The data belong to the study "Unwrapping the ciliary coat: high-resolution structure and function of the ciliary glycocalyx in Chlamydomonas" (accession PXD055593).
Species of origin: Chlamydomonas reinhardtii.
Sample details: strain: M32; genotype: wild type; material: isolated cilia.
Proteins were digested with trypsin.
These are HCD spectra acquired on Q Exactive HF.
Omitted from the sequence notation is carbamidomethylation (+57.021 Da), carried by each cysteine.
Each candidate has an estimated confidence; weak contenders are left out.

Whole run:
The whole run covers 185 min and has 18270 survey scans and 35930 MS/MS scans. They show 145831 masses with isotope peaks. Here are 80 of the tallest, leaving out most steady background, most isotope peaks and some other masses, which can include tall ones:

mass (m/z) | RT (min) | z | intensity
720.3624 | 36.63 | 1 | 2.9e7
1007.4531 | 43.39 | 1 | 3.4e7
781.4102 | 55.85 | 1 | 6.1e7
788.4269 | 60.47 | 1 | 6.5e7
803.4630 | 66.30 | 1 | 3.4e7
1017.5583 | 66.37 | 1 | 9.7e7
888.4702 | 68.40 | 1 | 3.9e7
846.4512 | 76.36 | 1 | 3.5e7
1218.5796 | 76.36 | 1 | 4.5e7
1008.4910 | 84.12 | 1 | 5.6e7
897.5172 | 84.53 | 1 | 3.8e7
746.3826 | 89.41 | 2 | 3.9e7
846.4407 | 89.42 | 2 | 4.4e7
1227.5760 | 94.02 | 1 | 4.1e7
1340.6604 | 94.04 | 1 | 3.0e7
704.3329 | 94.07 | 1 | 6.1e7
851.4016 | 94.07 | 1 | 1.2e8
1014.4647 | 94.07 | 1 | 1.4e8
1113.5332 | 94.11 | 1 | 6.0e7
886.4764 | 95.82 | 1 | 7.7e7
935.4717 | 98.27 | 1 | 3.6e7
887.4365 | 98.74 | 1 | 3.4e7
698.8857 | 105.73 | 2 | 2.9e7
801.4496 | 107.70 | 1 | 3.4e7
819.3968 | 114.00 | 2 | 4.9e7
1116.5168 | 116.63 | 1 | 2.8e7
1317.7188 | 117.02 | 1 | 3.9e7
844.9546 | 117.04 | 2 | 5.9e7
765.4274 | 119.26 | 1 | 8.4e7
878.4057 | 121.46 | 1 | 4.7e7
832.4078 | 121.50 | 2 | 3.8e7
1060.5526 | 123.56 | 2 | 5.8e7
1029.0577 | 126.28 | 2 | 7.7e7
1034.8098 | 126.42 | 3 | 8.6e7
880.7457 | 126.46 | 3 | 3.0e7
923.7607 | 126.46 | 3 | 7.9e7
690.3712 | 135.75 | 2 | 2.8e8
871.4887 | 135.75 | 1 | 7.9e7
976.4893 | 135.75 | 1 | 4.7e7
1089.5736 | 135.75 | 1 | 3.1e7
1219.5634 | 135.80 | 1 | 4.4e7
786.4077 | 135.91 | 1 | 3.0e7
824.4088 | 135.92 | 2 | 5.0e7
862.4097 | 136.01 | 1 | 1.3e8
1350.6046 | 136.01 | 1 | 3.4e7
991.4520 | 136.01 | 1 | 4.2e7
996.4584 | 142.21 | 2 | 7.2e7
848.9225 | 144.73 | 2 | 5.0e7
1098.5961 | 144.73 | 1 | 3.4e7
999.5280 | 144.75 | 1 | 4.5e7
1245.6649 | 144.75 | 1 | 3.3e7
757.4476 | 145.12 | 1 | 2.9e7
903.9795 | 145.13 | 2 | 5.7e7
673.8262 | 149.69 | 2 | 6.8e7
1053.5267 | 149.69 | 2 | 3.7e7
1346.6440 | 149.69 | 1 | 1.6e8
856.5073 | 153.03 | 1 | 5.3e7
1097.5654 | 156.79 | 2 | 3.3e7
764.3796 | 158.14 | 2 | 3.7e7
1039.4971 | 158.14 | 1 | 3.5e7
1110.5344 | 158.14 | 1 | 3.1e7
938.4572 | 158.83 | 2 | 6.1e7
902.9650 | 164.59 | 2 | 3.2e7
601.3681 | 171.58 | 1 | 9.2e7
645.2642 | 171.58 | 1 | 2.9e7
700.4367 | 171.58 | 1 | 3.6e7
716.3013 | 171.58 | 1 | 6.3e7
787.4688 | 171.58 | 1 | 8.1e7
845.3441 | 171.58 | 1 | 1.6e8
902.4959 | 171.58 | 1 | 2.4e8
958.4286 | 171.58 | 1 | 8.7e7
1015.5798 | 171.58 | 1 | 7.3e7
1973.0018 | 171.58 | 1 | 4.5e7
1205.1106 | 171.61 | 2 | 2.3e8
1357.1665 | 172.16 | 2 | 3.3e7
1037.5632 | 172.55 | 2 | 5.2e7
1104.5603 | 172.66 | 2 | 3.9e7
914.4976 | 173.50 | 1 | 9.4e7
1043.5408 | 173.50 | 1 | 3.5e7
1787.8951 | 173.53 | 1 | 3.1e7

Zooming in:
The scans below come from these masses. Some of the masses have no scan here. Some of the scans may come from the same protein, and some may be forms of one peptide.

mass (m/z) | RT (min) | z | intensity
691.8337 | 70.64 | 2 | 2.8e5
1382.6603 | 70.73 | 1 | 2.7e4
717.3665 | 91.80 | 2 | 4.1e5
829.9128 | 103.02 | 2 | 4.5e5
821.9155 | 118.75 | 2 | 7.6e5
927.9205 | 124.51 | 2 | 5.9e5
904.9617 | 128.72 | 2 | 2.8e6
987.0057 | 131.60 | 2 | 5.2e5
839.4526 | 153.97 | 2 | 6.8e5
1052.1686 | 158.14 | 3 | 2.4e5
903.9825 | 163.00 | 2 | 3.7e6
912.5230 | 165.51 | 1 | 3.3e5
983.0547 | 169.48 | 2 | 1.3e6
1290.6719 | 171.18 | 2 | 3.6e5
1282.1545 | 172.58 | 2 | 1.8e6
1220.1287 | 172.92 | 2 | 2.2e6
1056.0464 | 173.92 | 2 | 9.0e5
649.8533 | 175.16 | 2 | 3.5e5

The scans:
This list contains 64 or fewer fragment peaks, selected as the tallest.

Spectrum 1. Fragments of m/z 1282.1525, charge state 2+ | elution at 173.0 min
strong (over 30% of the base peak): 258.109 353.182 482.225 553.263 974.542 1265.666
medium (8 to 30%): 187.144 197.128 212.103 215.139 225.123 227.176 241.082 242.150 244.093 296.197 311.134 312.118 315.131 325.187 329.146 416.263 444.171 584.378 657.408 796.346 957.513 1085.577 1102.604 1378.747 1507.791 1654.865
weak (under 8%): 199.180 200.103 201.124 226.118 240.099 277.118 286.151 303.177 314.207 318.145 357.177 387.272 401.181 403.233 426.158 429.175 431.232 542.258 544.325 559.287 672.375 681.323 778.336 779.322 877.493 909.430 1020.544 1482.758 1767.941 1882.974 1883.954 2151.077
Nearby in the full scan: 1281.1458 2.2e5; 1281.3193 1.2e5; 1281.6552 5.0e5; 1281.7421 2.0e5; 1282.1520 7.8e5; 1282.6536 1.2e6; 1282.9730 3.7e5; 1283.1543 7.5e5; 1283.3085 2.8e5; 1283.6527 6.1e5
Sequences that fit:
1. [Gln->pyro-Glu]-QLQEAQDLFELYQPGYLQLQR (confidence 99%)
Labelled peaks:
a2	197.128
internal AQ	200.103
b2	225.123
internal QP	226.118
internal QE-H2O	240.099
internal LQ	242.150
internal QD	244.093
internal QE	258.109
internal FE	277.118
y2-NH3	286.151
y2	303.177
internal QEA-H2O	311.134
internal AQD	315.131
internal PGY	318.145
a3	325.187
internal QEA	329.146
b3	353.182
internal QDL	357.177
y3	416.263
internal PGYL	431.232
internal EAQD	444.171
b4	482.225
y4	544.325
b5	553.263
internal PGYLQ	559.287
y5	657.408
internal PGYLQL	672.375
b6	681.323
b7-H2O	778.336
b7-NH3	779.322
b7	796.346
y7	877.493
b8	909.430
y8-NH3	957.513
y8	974.542
y9-NH3	1085.577
y9	1102.604
y10	1265.666
y11	1378.747
y12	1507.791
y13	1654.865
y14	1767.941
y15	1882.974

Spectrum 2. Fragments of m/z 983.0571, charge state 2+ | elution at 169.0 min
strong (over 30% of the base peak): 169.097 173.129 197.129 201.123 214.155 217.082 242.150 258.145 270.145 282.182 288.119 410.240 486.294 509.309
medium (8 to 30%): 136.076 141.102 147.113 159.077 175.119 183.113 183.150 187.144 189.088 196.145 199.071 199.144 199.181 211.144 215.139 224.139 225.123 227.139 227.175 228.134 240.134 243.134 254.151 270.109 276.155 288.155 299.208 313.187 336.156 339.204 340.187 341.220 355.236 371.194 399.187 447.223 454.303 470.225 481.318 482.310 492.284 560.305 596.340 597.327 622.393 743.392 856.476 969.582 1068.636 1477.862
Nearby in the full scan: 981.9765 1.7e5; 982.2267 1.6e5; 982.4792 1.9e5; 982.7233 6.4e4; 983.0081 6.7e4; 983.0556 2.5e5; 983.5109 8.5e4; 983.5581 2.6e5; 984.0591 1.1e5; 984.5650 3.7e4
Sequences that fit:
1. SLSEAPALQVILEQPLEK (confidence 99%)
Labelled peaks:
y1	147.113
a2	173.129
b2-H2O	183.113
b2	201.123
internal APA	240.134
y2-H2O	258.145
internal SEA-H2O	270.109
b3-H2O	270.145
y2	276.155
internal PAL	282.182
internal SEA	288.119
b3	288.155
internal ALQ	313.187
internal QPL	339.204
internal PLE	340.187
internal LQV	341.220
internal LEQ	371.194
b4-H2O	399.187
internal PALQ	410.240
internal LQVI	454.303
b5-H2O	470.225
y4	486.294
internal PALQV	509.309
y5-H2O	596.340
y5-NH3	597.327
internal PALQVI	622.393
y6	743.392
y7	856.476
y9	1068.636
y13	1477.862

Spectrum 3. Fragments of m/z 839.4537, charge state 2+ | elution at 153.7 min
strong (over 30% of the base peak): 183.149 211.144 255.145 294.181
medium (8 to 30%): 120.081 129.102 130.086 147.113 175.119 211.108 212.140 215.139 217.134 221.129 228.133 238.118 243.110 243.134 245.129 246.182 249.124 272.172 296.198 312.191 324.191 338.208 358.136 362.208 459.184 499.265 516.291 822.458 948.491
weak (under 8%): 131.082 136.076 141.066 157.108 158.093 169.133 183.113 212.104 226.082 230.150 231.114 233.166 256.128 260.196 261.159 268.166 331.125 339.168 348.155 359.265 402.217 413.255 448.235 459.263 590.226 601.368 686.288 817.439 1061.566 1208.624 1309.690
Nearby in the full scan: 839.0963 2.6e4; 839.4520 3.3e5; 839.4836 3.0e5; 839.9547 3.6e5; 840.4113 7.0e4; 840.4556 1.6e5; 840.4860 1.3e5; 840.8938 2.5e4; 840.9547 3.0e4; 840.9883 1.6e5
Sequences that fit:
1. GTPITFLMTDNQIVK (confidence 99%)
Labelled peaks:
immonium F	120.081
y1-H2O	129.102
y1-NH3	130.086
a2	131.082
b2-H2O	141.066
y1	147.113
a3	228.133
b3-H2O	238.118
y2	246.182
b3	256.128
y3	359.265
y5	601.368
y7	817.439
y8	948.491
y9	1061.566
y10	1208.624
y11	1309.690

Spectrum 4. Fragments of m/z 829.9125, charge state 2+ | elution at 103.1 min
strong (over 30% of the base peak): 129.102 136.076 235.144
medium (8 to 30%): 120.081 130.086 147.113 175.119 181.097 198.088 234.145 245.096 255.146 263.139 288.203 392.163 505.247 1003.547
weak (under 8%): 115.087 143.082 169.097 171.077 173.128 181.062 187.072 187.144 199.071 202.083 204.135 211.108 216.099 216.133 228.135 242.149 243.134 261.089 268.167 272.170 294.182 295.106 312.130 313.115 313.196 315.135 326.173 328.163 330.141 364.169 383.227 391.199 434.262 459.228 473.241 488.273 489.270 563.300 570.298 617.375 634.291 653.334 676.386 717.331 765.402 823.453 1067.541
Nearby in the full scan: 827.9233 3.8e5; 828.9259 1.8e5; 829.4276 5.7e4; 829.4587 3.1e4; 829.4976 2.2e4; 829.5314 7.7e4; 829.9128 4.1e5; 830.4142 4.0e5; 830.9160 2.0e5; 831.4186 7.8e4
Sequences that fit:
1. YVQSNPM[Oxidation]FLETVSK (confidence 99%)
Labelled peaks:
immonium F	120.081
y1-H2O	129.102
y1-NH3	130.086
immonium Y	136.076
y1	147.113
internal QS-H2O	198.088
internal SN	202.083
internal QS	216.099
y2-H2O	216.133
internal VQ	228.135
y2	234.145
a2	235.144
internal LE	243.134
internal PM[Oxidation]	245.096
b2	263.139
internal QSN-H2O	312.130
internal QSN	330.141
b3	391.199
internal PM[Oxidation]F	392.163
y4	434.262
internal PM[Oxidation]FL	505.247
y5	563.300
internal PM[Oxidation]FLE	634.291
y6	676.386
y7	823.453
y9-CH4SO	1003.547
y9	1067.541

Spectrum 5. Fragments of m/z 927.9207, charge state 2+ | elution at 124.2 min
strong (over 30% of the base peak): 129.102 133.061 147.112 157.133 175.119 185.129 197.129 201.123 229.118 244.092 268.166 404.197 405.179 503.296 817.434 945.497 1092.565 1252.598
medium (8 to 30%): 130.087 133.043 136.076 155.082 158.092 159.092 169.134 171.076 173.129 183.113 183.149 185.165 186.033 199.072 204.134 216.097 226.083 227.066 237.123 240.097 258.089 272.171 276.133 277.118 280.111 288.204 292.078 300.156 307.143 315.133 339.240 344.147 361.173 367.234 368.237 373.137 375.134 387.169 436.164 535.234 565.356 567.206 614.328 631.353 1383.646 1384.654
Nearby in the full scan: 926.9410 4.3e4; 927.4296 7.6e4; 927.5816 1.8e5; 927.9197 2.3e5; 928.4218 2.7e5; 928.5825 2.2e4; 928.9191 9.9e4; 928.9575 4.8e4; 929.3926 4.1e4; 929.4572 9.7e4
Sequences that fit:
1. VEDQMCFQWQSQLR (confidence 99%)
Labelled peaks:
immonium C(cam)	133.043
y1-NH3	158.092
immonium W	159.092
y1	175.119
a2	201.123
b2	229.118
y2	288.204
b3	344.147
internal EDQ	373.137
internal DQM	375.134
internal CFQ	436.164
y4	503.296
internal QMCF	567.206
y5-NH3	614.328
y5	631.353
y6	817.434
y7	945.497
y8	1092.565
y9	1252.598
y10	1383.646
y10 iso1	1384.654

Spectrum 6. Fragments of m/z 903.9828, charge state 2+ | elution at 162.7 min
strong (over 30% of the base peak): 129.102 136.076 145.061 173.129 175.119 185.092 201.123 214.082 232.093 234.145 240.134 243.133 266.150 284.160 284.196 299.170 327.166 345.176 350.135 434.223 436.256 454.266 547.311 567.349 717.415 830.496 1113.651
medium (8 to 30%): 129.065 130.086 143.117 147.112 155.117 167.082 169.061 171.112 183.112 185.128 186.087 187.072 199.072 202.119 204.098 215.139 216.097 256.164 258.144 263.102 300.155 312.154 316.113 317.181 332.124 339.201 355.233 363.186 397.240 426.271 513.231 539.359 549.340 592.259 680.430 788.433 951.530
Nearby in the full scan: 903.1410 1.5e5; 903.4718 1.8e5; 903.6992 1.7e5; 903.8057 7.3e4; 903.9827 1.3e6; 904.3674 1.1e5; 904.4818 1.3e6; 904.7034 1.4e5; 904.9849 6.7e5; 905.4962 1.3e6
Sequences that fit:
1. SGSLEGYPSVLGIIAESK (confidence 99%)
Labelled peaks:
y1-H2O	129.102
y1-NH3	130.086
immonium Y	136.076
b2	145.061
y1	147.112
a3	204.098
b3-H2O	214.082
b3	232.093
y2	234.145
internal GSL-H2O	240.134
internal GSL	258.144
internal PSV-H2O	266.150
internal PSV	284.160
internal LGI	284.196
internal LEG	300.155
a4	317.181
b4-H2O	327.166
internal EGY-H2O	332.124
b4	345.176
internal EGY	350.135
internal GIIA	355.233
y3	363.186
y4	434.223
internal PSVLG	454.266
b6-H2O	513.231
y5	547.311
internal PSVLGI	567.349
y7	717.415
y15++	788.433
y8	830.496
y11	1113.651

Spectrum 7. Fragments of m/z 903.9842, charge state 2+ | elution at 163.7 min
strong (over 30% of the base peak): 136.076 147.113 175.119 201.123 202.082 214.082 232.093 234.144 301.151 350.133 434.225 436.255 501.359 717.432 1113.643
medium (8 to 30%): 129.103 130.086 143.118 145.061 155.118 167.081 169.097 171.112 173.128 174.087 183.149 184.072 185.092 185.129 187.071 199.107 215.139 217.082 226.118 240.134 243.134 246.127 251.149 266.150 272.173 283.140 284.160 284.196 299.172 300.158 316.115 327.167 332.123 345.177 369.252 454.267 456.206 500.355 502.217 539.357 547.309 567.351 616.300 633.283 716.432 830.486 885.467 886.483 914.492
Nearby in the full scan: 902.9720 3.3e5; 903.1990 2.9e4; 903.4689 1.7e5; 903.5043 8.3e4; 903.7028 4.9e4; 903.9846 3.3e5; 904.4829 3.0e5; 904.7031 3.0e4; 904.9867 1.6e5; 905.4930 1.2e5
Same precursor as scan 6. Recurring here: scan 6's b2, b3, b4, y1, y2, y4, y5 and y11.
Sequences that fit:
1. SGSLEGYPSVLGIIAESK (confidence 99%)
Labelled peaks:
y1-H2O	129.103
y1-NH3	130.086
immonium Y	136.076
b2	145.061
y1	147.113
b3-H2O	214.082
b3	232.093
y2	234.144
internal PSV-H2O	266.150
internal PSV	284.160
internal LGI	284.196
internal LEG	300.158
b4-H2O	327.167
internal EGY-H2O	332.123
b4	345.177
internal EGY	350.133
y4	434.225
internal PSVLG	454.267
b5-H2O	456.206
y5	547.309
internal PSVLGI	567.351
y11	1113.643

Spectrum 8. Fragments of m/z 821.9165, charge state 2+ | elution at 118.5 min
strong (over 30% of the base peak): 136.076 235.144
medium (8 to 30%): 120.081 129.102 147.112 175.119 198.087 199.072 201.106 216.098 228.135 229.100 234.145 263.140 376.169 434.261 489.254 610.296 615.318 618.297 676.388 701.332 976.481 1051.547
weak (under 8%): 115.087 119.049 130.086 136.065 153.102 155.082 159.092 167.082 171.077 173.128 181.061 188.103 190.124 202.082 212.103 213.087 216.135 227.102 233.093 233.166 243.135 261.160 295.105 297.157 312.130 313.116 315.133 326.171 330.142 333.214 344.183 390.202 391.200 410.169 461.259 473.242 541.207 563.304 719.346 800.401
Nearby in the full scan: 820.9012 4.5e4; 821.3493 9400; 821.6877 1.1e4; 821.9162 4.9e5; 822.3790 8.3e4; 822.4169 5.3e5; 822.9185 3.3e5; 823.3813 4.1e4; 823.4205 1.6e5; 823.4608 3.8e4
Against scan 4, this peptide measures about 15.99 Da lighter. Shared peaks include that scan's b2, b3, y1, y2, y4, y5 and y6. Shifted by that mass: that scan's y9 to 1051.547.
Sequences that fit:
1. YVQSNPMFLETVSK (confidence 99%)
Labelled peaks:
immonium F	120.081
y1-H2O	129.102
y1-NH3	130.086
immonium Y	136.076
y1	147.112
internal QS-CO	188.103
internal QS-H2O	198.087
internal PM-CO	201.106
internal SN	202.082
internal NP	212.103
internal QS	216.098
y2-H2O	216.135
internal VQ	228.135
internal PM	229.100
internal FL-CO	233.166
y2	234.145
a2	235.144
internal LE	243.135
internal FL	261.160
b2	263.140
internal QSN-H2O	312.130
internal LET-H2O	326.171
internal QSN	330.142
y3	333.214
internal LET	344.183
internal PMF	376.169
internal FLE	390.202
b3	391.200
y4	434.261
internal PMFL	489.254
y5	563.304
y11-NH3++	618.297
y6	676.388
internal PMFLET	719.346
y9	1051.547

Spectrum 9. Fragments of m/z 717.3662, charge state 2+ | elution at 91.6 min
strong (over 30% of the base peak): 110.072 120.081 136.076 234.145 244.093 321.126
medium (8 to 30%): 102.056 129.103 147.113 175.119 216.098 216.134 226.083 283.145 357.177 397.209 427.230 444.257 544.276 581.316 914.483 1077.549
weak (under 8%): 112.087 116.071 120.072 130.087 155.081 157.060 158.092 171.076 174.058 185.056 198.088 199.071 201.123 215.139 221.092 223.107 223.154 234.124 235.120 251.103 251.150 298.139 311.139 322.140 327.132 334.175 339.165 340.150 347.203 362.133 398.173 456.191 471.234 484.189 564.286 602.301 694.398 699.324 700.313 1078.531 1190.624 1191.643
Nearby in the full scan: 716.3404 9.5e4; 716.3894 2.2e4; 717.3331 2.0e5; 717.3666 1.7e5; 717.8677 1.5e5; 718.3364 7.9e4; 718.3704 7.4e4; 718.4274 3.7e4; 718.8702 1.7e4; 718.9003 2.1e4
Sequences that fit:
1. NELYGYLHPATR (confidence 99%)
Labelled peaks:
immonium E	102.056
immonium H	110.072
immonium R-NH3	112.087
immonium Y	136.076
y1-NH3	158.092
y1	175.119
a2	216.098
internal YG	221.092
internal LH-CO	223.154
b2-H2O	226.083
internal HP	235.120
b2	244.093
internal LH	251.150
internal LYG	334.175
b3-H2O	339.165
b3-NH3	340.150
y3	347.203
b3	357.177
y4-NH3	427.230
y4	444.257
internal GYLH	471.234
y5-NH3	564.286
y5	581.316
y6	694.398
y8	914.483
y9	1077.549
y10	1190.624

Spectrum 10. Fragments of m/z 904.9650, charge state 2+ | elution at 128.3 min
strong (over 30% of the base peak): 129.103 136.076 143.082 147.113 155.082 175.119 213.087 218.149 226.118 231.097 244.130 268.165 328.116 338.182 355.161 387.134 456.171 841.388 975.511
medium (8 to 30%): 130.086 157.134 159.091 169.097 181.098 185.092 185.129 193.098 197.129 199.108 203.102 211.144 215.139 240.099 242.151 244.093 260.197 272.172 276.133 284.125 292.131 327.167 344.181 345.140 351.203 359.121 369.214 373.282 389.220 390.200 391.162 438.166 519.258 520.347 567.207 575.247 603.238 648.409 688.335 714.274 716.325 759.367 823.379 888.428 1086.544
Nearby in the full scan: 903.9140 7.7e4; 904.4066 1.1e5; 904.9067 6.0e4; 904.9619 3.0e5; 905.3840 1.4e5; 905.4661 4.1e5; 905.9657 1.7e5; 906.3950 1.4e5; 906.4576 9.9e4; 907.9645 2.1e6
Sequences that fit:
1. AATELGYQPDDQFLLK (confidence 99%)
Labelled peaks:
y1-H2O	129.103
y1-NH3	130.086
immonium Y	136.076
b2	143.082
y1	147.113
b3-H2O	226.118
b3	244.130
y2	260.197
internal PDD	328.116
internal TEL	344.181
b4-H2O	355.161
internal DDQ	359.121
y3	373.282
internal QFL	389.220
internal DQF	391.162
internal QPDD	456.171
y4	520.347
internal PDDQF	603.238
y5	648.409
b7-H2O	688.335
internal PDDQFL	716.325
y8	975.511
y9-NH3	1086.544

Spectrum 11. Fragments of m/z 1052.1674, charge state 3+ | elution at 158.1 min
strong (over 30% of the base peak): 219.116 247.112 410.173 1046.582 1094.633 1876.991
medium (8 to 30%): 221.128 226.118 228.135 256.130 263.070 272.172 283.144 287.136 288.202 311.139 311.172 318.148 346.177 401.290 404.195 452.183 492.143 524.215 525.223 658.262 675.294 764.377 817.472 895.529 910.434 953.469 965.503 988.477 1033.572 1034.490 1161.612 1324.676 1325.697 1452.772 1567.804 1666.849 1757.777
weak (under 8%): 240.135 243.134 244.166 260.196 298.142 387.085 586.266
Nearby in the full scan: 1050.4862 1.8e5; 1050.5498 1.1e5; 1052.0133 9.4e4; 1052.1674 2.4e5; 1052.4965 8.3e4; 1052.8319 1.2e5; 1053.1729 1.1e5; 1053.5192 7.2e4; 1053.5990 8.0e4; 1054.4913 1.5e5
Sequences that fit:
1. M[Oxidation]VYFVDDM[Oxidation]NMPLVDKYDTQSSIELLR (confidence 50%)
2. M[Oxidation]VYFVDDMNM[Oxidation]PLVDKYDTQSSIELLR (confidence 40%)
Localization is not certain.
Labelled peaks (first sequence):
a2	219.116
internal IE	243.134
b2	247.112
internal DM[Oxidation]	263.070
internal YF-CO	283.144
y2	288.202
internal YF	311.139
b3-CH4SO	346.177
y3	401.290
b3	410.173
internal DDM[Oxidation]N	492.143
y7	817.472
y9	1046.582
y10	1161.612
y11	1324.676
y12	1452.772
y13	1567.804
y14	1666.849
y16	1876.991

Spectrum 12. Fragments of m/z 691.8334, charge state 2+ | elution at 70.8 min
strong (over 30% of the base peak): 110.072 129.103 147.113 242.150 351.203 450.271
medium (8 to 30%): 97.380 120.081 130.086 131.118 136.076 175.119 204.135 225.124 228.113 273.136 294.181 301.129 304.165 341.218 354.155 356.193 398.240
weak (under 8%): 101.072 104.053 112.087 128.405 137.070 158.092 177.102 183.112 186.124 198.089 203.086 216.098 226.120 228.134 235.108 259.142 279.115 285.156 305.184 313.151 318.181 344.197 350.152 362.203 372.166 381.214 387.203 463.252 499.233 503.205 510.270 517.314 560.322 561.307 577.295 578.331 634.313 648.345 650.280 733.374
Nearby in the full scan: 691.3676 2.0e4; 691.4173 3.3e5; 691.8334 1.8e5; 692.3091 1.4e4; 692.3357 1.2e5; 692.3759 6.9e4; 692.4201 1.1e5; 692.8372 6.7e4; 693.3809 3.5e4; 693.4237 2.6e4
Sequences that fit:
1. HYAMFVGNTGTGK (confidence 99%)
Labelled peaks:
immonium M	104.053
immonium H	110.072
immonium F	120.081
y1-H2O	129.103
y1-NH3	130.086
immonium Y	136.076
y1	147.113
y2-H2O	186.124
internal GTG-H2O	198.089
y2	204.135
internal GTG	216.098
a2	273.136
b2	301.129
internal FVG	304.165
y3	305.184
y4-H2O	344.197
internal AMF	350.152
b3-H2O	354.155
y4	362.203
b3	372.166
y5	463.252
b4	503.205
y6	577.295
y7	634.313
b5	650.280
y8	733.374

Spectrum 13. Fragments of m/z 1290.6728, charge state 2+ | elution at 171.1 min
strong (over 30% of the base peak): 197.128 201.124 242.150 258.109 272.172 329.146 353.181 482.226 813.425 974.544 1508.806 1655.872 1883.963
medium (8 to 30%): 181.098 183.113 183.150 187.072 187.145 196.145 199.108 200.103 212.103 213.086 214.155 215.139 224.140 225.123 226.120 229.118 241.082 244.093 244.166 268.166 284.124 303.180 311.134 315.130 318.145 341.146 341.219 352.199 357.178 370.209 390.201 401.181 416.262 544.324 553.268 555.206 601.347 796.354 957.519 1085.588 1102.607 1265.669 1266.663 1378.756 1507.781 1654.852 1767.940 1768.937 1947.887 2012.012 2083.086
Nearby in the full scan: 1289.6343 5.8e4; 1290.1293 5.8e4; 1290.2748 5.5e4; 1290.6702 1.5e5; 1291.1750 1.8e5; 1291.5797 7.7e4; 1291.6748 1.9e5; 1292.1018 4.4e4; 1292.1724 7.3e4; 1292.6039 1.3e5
Against scan 1, this peptide measures about 17.04 Da heavier. Shared peaks include that scan's y4, y8, y9, y10, y11, y12, y13 and y14.
Sequences that fit:
1. QLQEAQDLFELYQPGYLQLQR (confidence 99%)
Labelled peaks:
a2	214.155
b2-H2O	224.140
b2-NH3	225.123
b2	242.150
y2	303.180
internal QEA-H2O	311.134
internal AQD	315.130
internal PGY	318.145
internal QEA	329.146
b3-H2O	352.199
b3-NH3	353.181
internal QDL	357.178
b3	370.209
internal LFE	390.201
y3	416.262
b4-NH3	482.226
y4	544.324
b5-NH3	553.268
b7-NH3	796.354
y8-NH3	957.519
y8	974.544
y9-NH3	1085.588
y9	1102.607
y10	1265.669
y10 iso1	1266.663
y11	1378.756
y12	1507.781
y13	1654.852
y14	1767.940
y14 iso1	1768.937

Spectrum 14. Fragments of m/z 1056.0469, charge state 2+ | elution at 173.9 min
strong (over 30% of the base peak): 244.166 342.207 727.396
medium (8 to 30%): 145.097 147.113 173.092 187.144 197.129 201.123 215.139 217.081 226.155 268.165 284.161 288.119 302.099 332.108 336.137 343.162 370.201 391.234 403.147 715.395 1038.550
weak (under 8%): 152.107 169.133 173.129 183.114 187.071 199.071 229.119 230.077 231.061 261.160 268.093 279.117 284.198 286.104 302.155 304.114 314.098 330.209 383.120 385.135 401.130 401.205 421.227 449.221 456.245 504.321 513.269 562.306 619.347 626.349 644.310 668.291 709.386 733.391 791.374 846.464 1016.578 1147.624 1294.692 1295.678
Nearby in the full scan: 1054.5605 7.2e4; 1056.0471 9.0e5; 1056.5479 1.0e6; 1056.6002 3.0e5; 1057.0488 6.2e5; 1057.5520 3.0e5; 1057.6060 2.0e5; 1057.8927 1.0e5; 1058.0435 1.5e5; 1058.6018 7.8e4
Sequences that fit:
1. LTADDTSIFMGLLNDLFPK (confidence 99%)
Labelled peaks:
y1	147.113
a2	187.144
b2-H2O	197.129
b2	215.139
y2-H2O	226.155
y2	244.166
b3-H2O	268.165
internal GLL	284.198
internal DTS-H2O	286.104
internal TAD	288.119
internal ADD	302.099
internal MGL	302.155
internal DTS	304.114
internal DDT-H2O	314.098
internal DDT	332.108
internal FMG	336.137
internal LND	343.162
y3	391.234
b4	401.205
internal TADD	403.147
internal IFMG	449.221
internal LLND	456.245
y4	504.321
y5	619.347
y6	733.391
y7	846.464
y9	1016.578
y10	1147.624
y11	1294.692

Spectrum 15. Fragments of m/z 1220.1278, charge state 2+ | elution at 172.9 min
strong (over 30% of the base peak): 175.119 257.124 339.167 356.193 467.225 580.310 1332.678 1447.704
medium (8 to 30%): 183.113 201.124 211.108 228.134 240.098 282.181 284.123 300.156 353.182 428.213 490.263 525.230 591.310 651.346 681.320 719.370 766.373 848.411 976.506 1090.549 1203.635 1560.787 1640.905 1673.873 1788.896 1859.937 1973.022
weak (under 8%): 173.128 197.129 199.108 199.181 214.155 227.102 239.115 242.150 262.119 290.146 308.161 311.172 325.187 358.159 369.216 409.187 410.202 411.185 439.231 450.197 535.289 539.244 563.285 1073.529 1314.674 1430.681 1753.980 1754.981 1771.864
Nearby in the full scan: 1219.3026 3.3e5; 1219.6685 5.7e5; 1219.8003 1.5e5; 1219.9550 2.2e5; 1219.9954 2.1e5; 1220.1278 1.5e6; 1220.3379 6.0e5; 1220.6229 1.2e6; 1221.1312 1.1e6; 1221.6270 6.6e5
Sequences that fit:
1. [Gln->pyro-Glu]-QVQQLADLIDEINKEQTSLDR (confidence 99%)
Labelled peaks:
internal SL-CO	173.128
y1	175.119
a2	183.113
internal SL	201.124
b2	211.108
internal QL-CO	214.155
internal VQ	228.134
internal QL	242.150
internal QQ	257.124
y2	290.146
internal LAD	300.156
a3	311.172
b3	339.167
internal VQQ	356.193
internal IDE	358.159
internal QLAD	428.213
a4	439.231
b4-NH3	450.197
b4	467.225
y4	490.263
b5-NH3	563.285
b5	580.310
y5	591.310
b6	651.346
y6	719.370
b7	766.373
y7	848.411
y8	976.506
y9-NH3	1073.529
y9	1090.549
y10	1203.635
y11-H2O	1314.674
y11	1332.678
y12-NH3	1430.681
y12	1447.704
y13	1560.787
y14	1673.873
y15-NH3	1771.864
y15	1788.896
y16	1859.937
y17	1973.022

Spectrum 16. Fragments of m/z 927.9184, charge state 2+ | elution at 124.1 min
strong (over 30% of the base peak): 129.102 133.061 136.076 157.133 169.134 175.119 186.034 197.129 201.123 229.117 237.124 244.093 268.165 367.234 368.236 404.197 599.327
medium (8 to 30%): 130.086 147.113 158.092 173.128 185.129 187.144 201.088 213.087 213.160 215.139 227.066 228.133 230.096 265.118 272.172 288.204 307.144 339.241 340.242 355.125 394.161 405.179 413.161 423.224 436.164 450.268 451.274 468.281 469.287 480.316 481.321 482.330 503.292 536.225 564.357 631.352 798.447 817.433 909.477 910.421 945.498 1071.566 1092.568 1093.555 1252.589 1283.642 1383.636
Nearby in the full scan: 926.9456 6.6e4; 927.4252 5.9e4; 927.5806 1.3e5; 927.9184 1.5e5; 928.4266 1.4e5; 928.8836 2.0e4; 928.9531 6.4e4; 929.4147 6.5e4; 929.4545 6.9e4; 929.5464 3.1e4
The same precursor as scan 5 and at about the same time. Recurring here: that scan's y2, y4, y5, y6, y7, y8, y9 and y10.
Sequences that fit:
1. VEDQMCFQWQSQLR (confidence 99%)
Labelled peaks:
y1-NH3	158.092
y1	175.119
a2	201.123
b2	229.117
y2	288.204
internal CFQ	436.164
y4	503.292
y5	631.352
y6	817.433
y7	945.498
y8	1092.568
y9	1252.589
y10	1383.636

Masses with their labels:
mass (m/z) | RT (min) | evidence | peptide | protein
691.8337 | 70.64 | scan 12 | HYAMFVGNTGTGK | ODA4
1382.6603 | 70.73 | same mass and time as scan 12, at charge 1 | HYAMFVGNTGTGK | ODA4
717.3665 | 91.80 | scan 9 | NELYGYLHPATR | ODA4
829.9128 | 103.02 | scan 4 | YVQSNPM[Oxidation]FLETVSK | ODA4
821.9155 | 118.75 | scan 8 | YVQSNPMFLETVSK | ODA4
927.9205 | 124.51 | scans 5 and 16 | VEDQMCFQWQSQLR | ODA4
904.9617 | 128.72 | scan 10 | AATELGYQPDDQFLLK | ODA4
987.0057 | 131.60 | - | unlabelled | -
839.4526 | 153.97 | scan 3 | GTPITFLMTDNQIVK | ODA4
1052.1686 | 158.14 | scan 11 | M[Oxidation]VYFVDDM[Oxidation]NMPLVDKYDTQSSIELLR (site uncertain) | ODA4
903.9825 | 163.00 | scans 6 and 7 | SGSLEGYPSVLGIIAESK | ODA4
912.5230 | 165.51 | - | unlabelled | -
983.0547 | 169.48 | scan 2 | SLSEAPALQVILEQPLEK | ODA4
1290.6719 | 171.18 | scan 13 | QLQEAQDLFELYQPGYLQLQR | ODA4
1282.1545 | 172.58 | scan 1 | [Gln->pyro-Glu]-QLQEAQDLFELYQPGYLQLQR | ODA4
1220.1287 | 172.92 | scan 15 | [Gln->pyro-Glu]-QVQQLADLIDEINKEQTSLDR | ODA4
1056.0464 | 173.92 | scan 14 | LTADDTSIFMGLLNDLFPK | ODA4
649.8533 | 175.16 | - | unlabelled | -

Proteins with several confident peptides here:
- Scans 1, 2, 3, 4, 5, 6, 7, 8, 9, 10, 11, 12, 13, 14, 15 and 16: 12 peptides of Dynein beta chain, flagellar outer arm (ODA4, Q39565). These scans cover residues 1302-1340, 1533-1546, 1802-1822, 1847-1860, 2131-2149, 2169-2184, 2239-2250, 2524-2536, 2561-2578, 2592-2617 and 2929-2943 of its 4568 residues.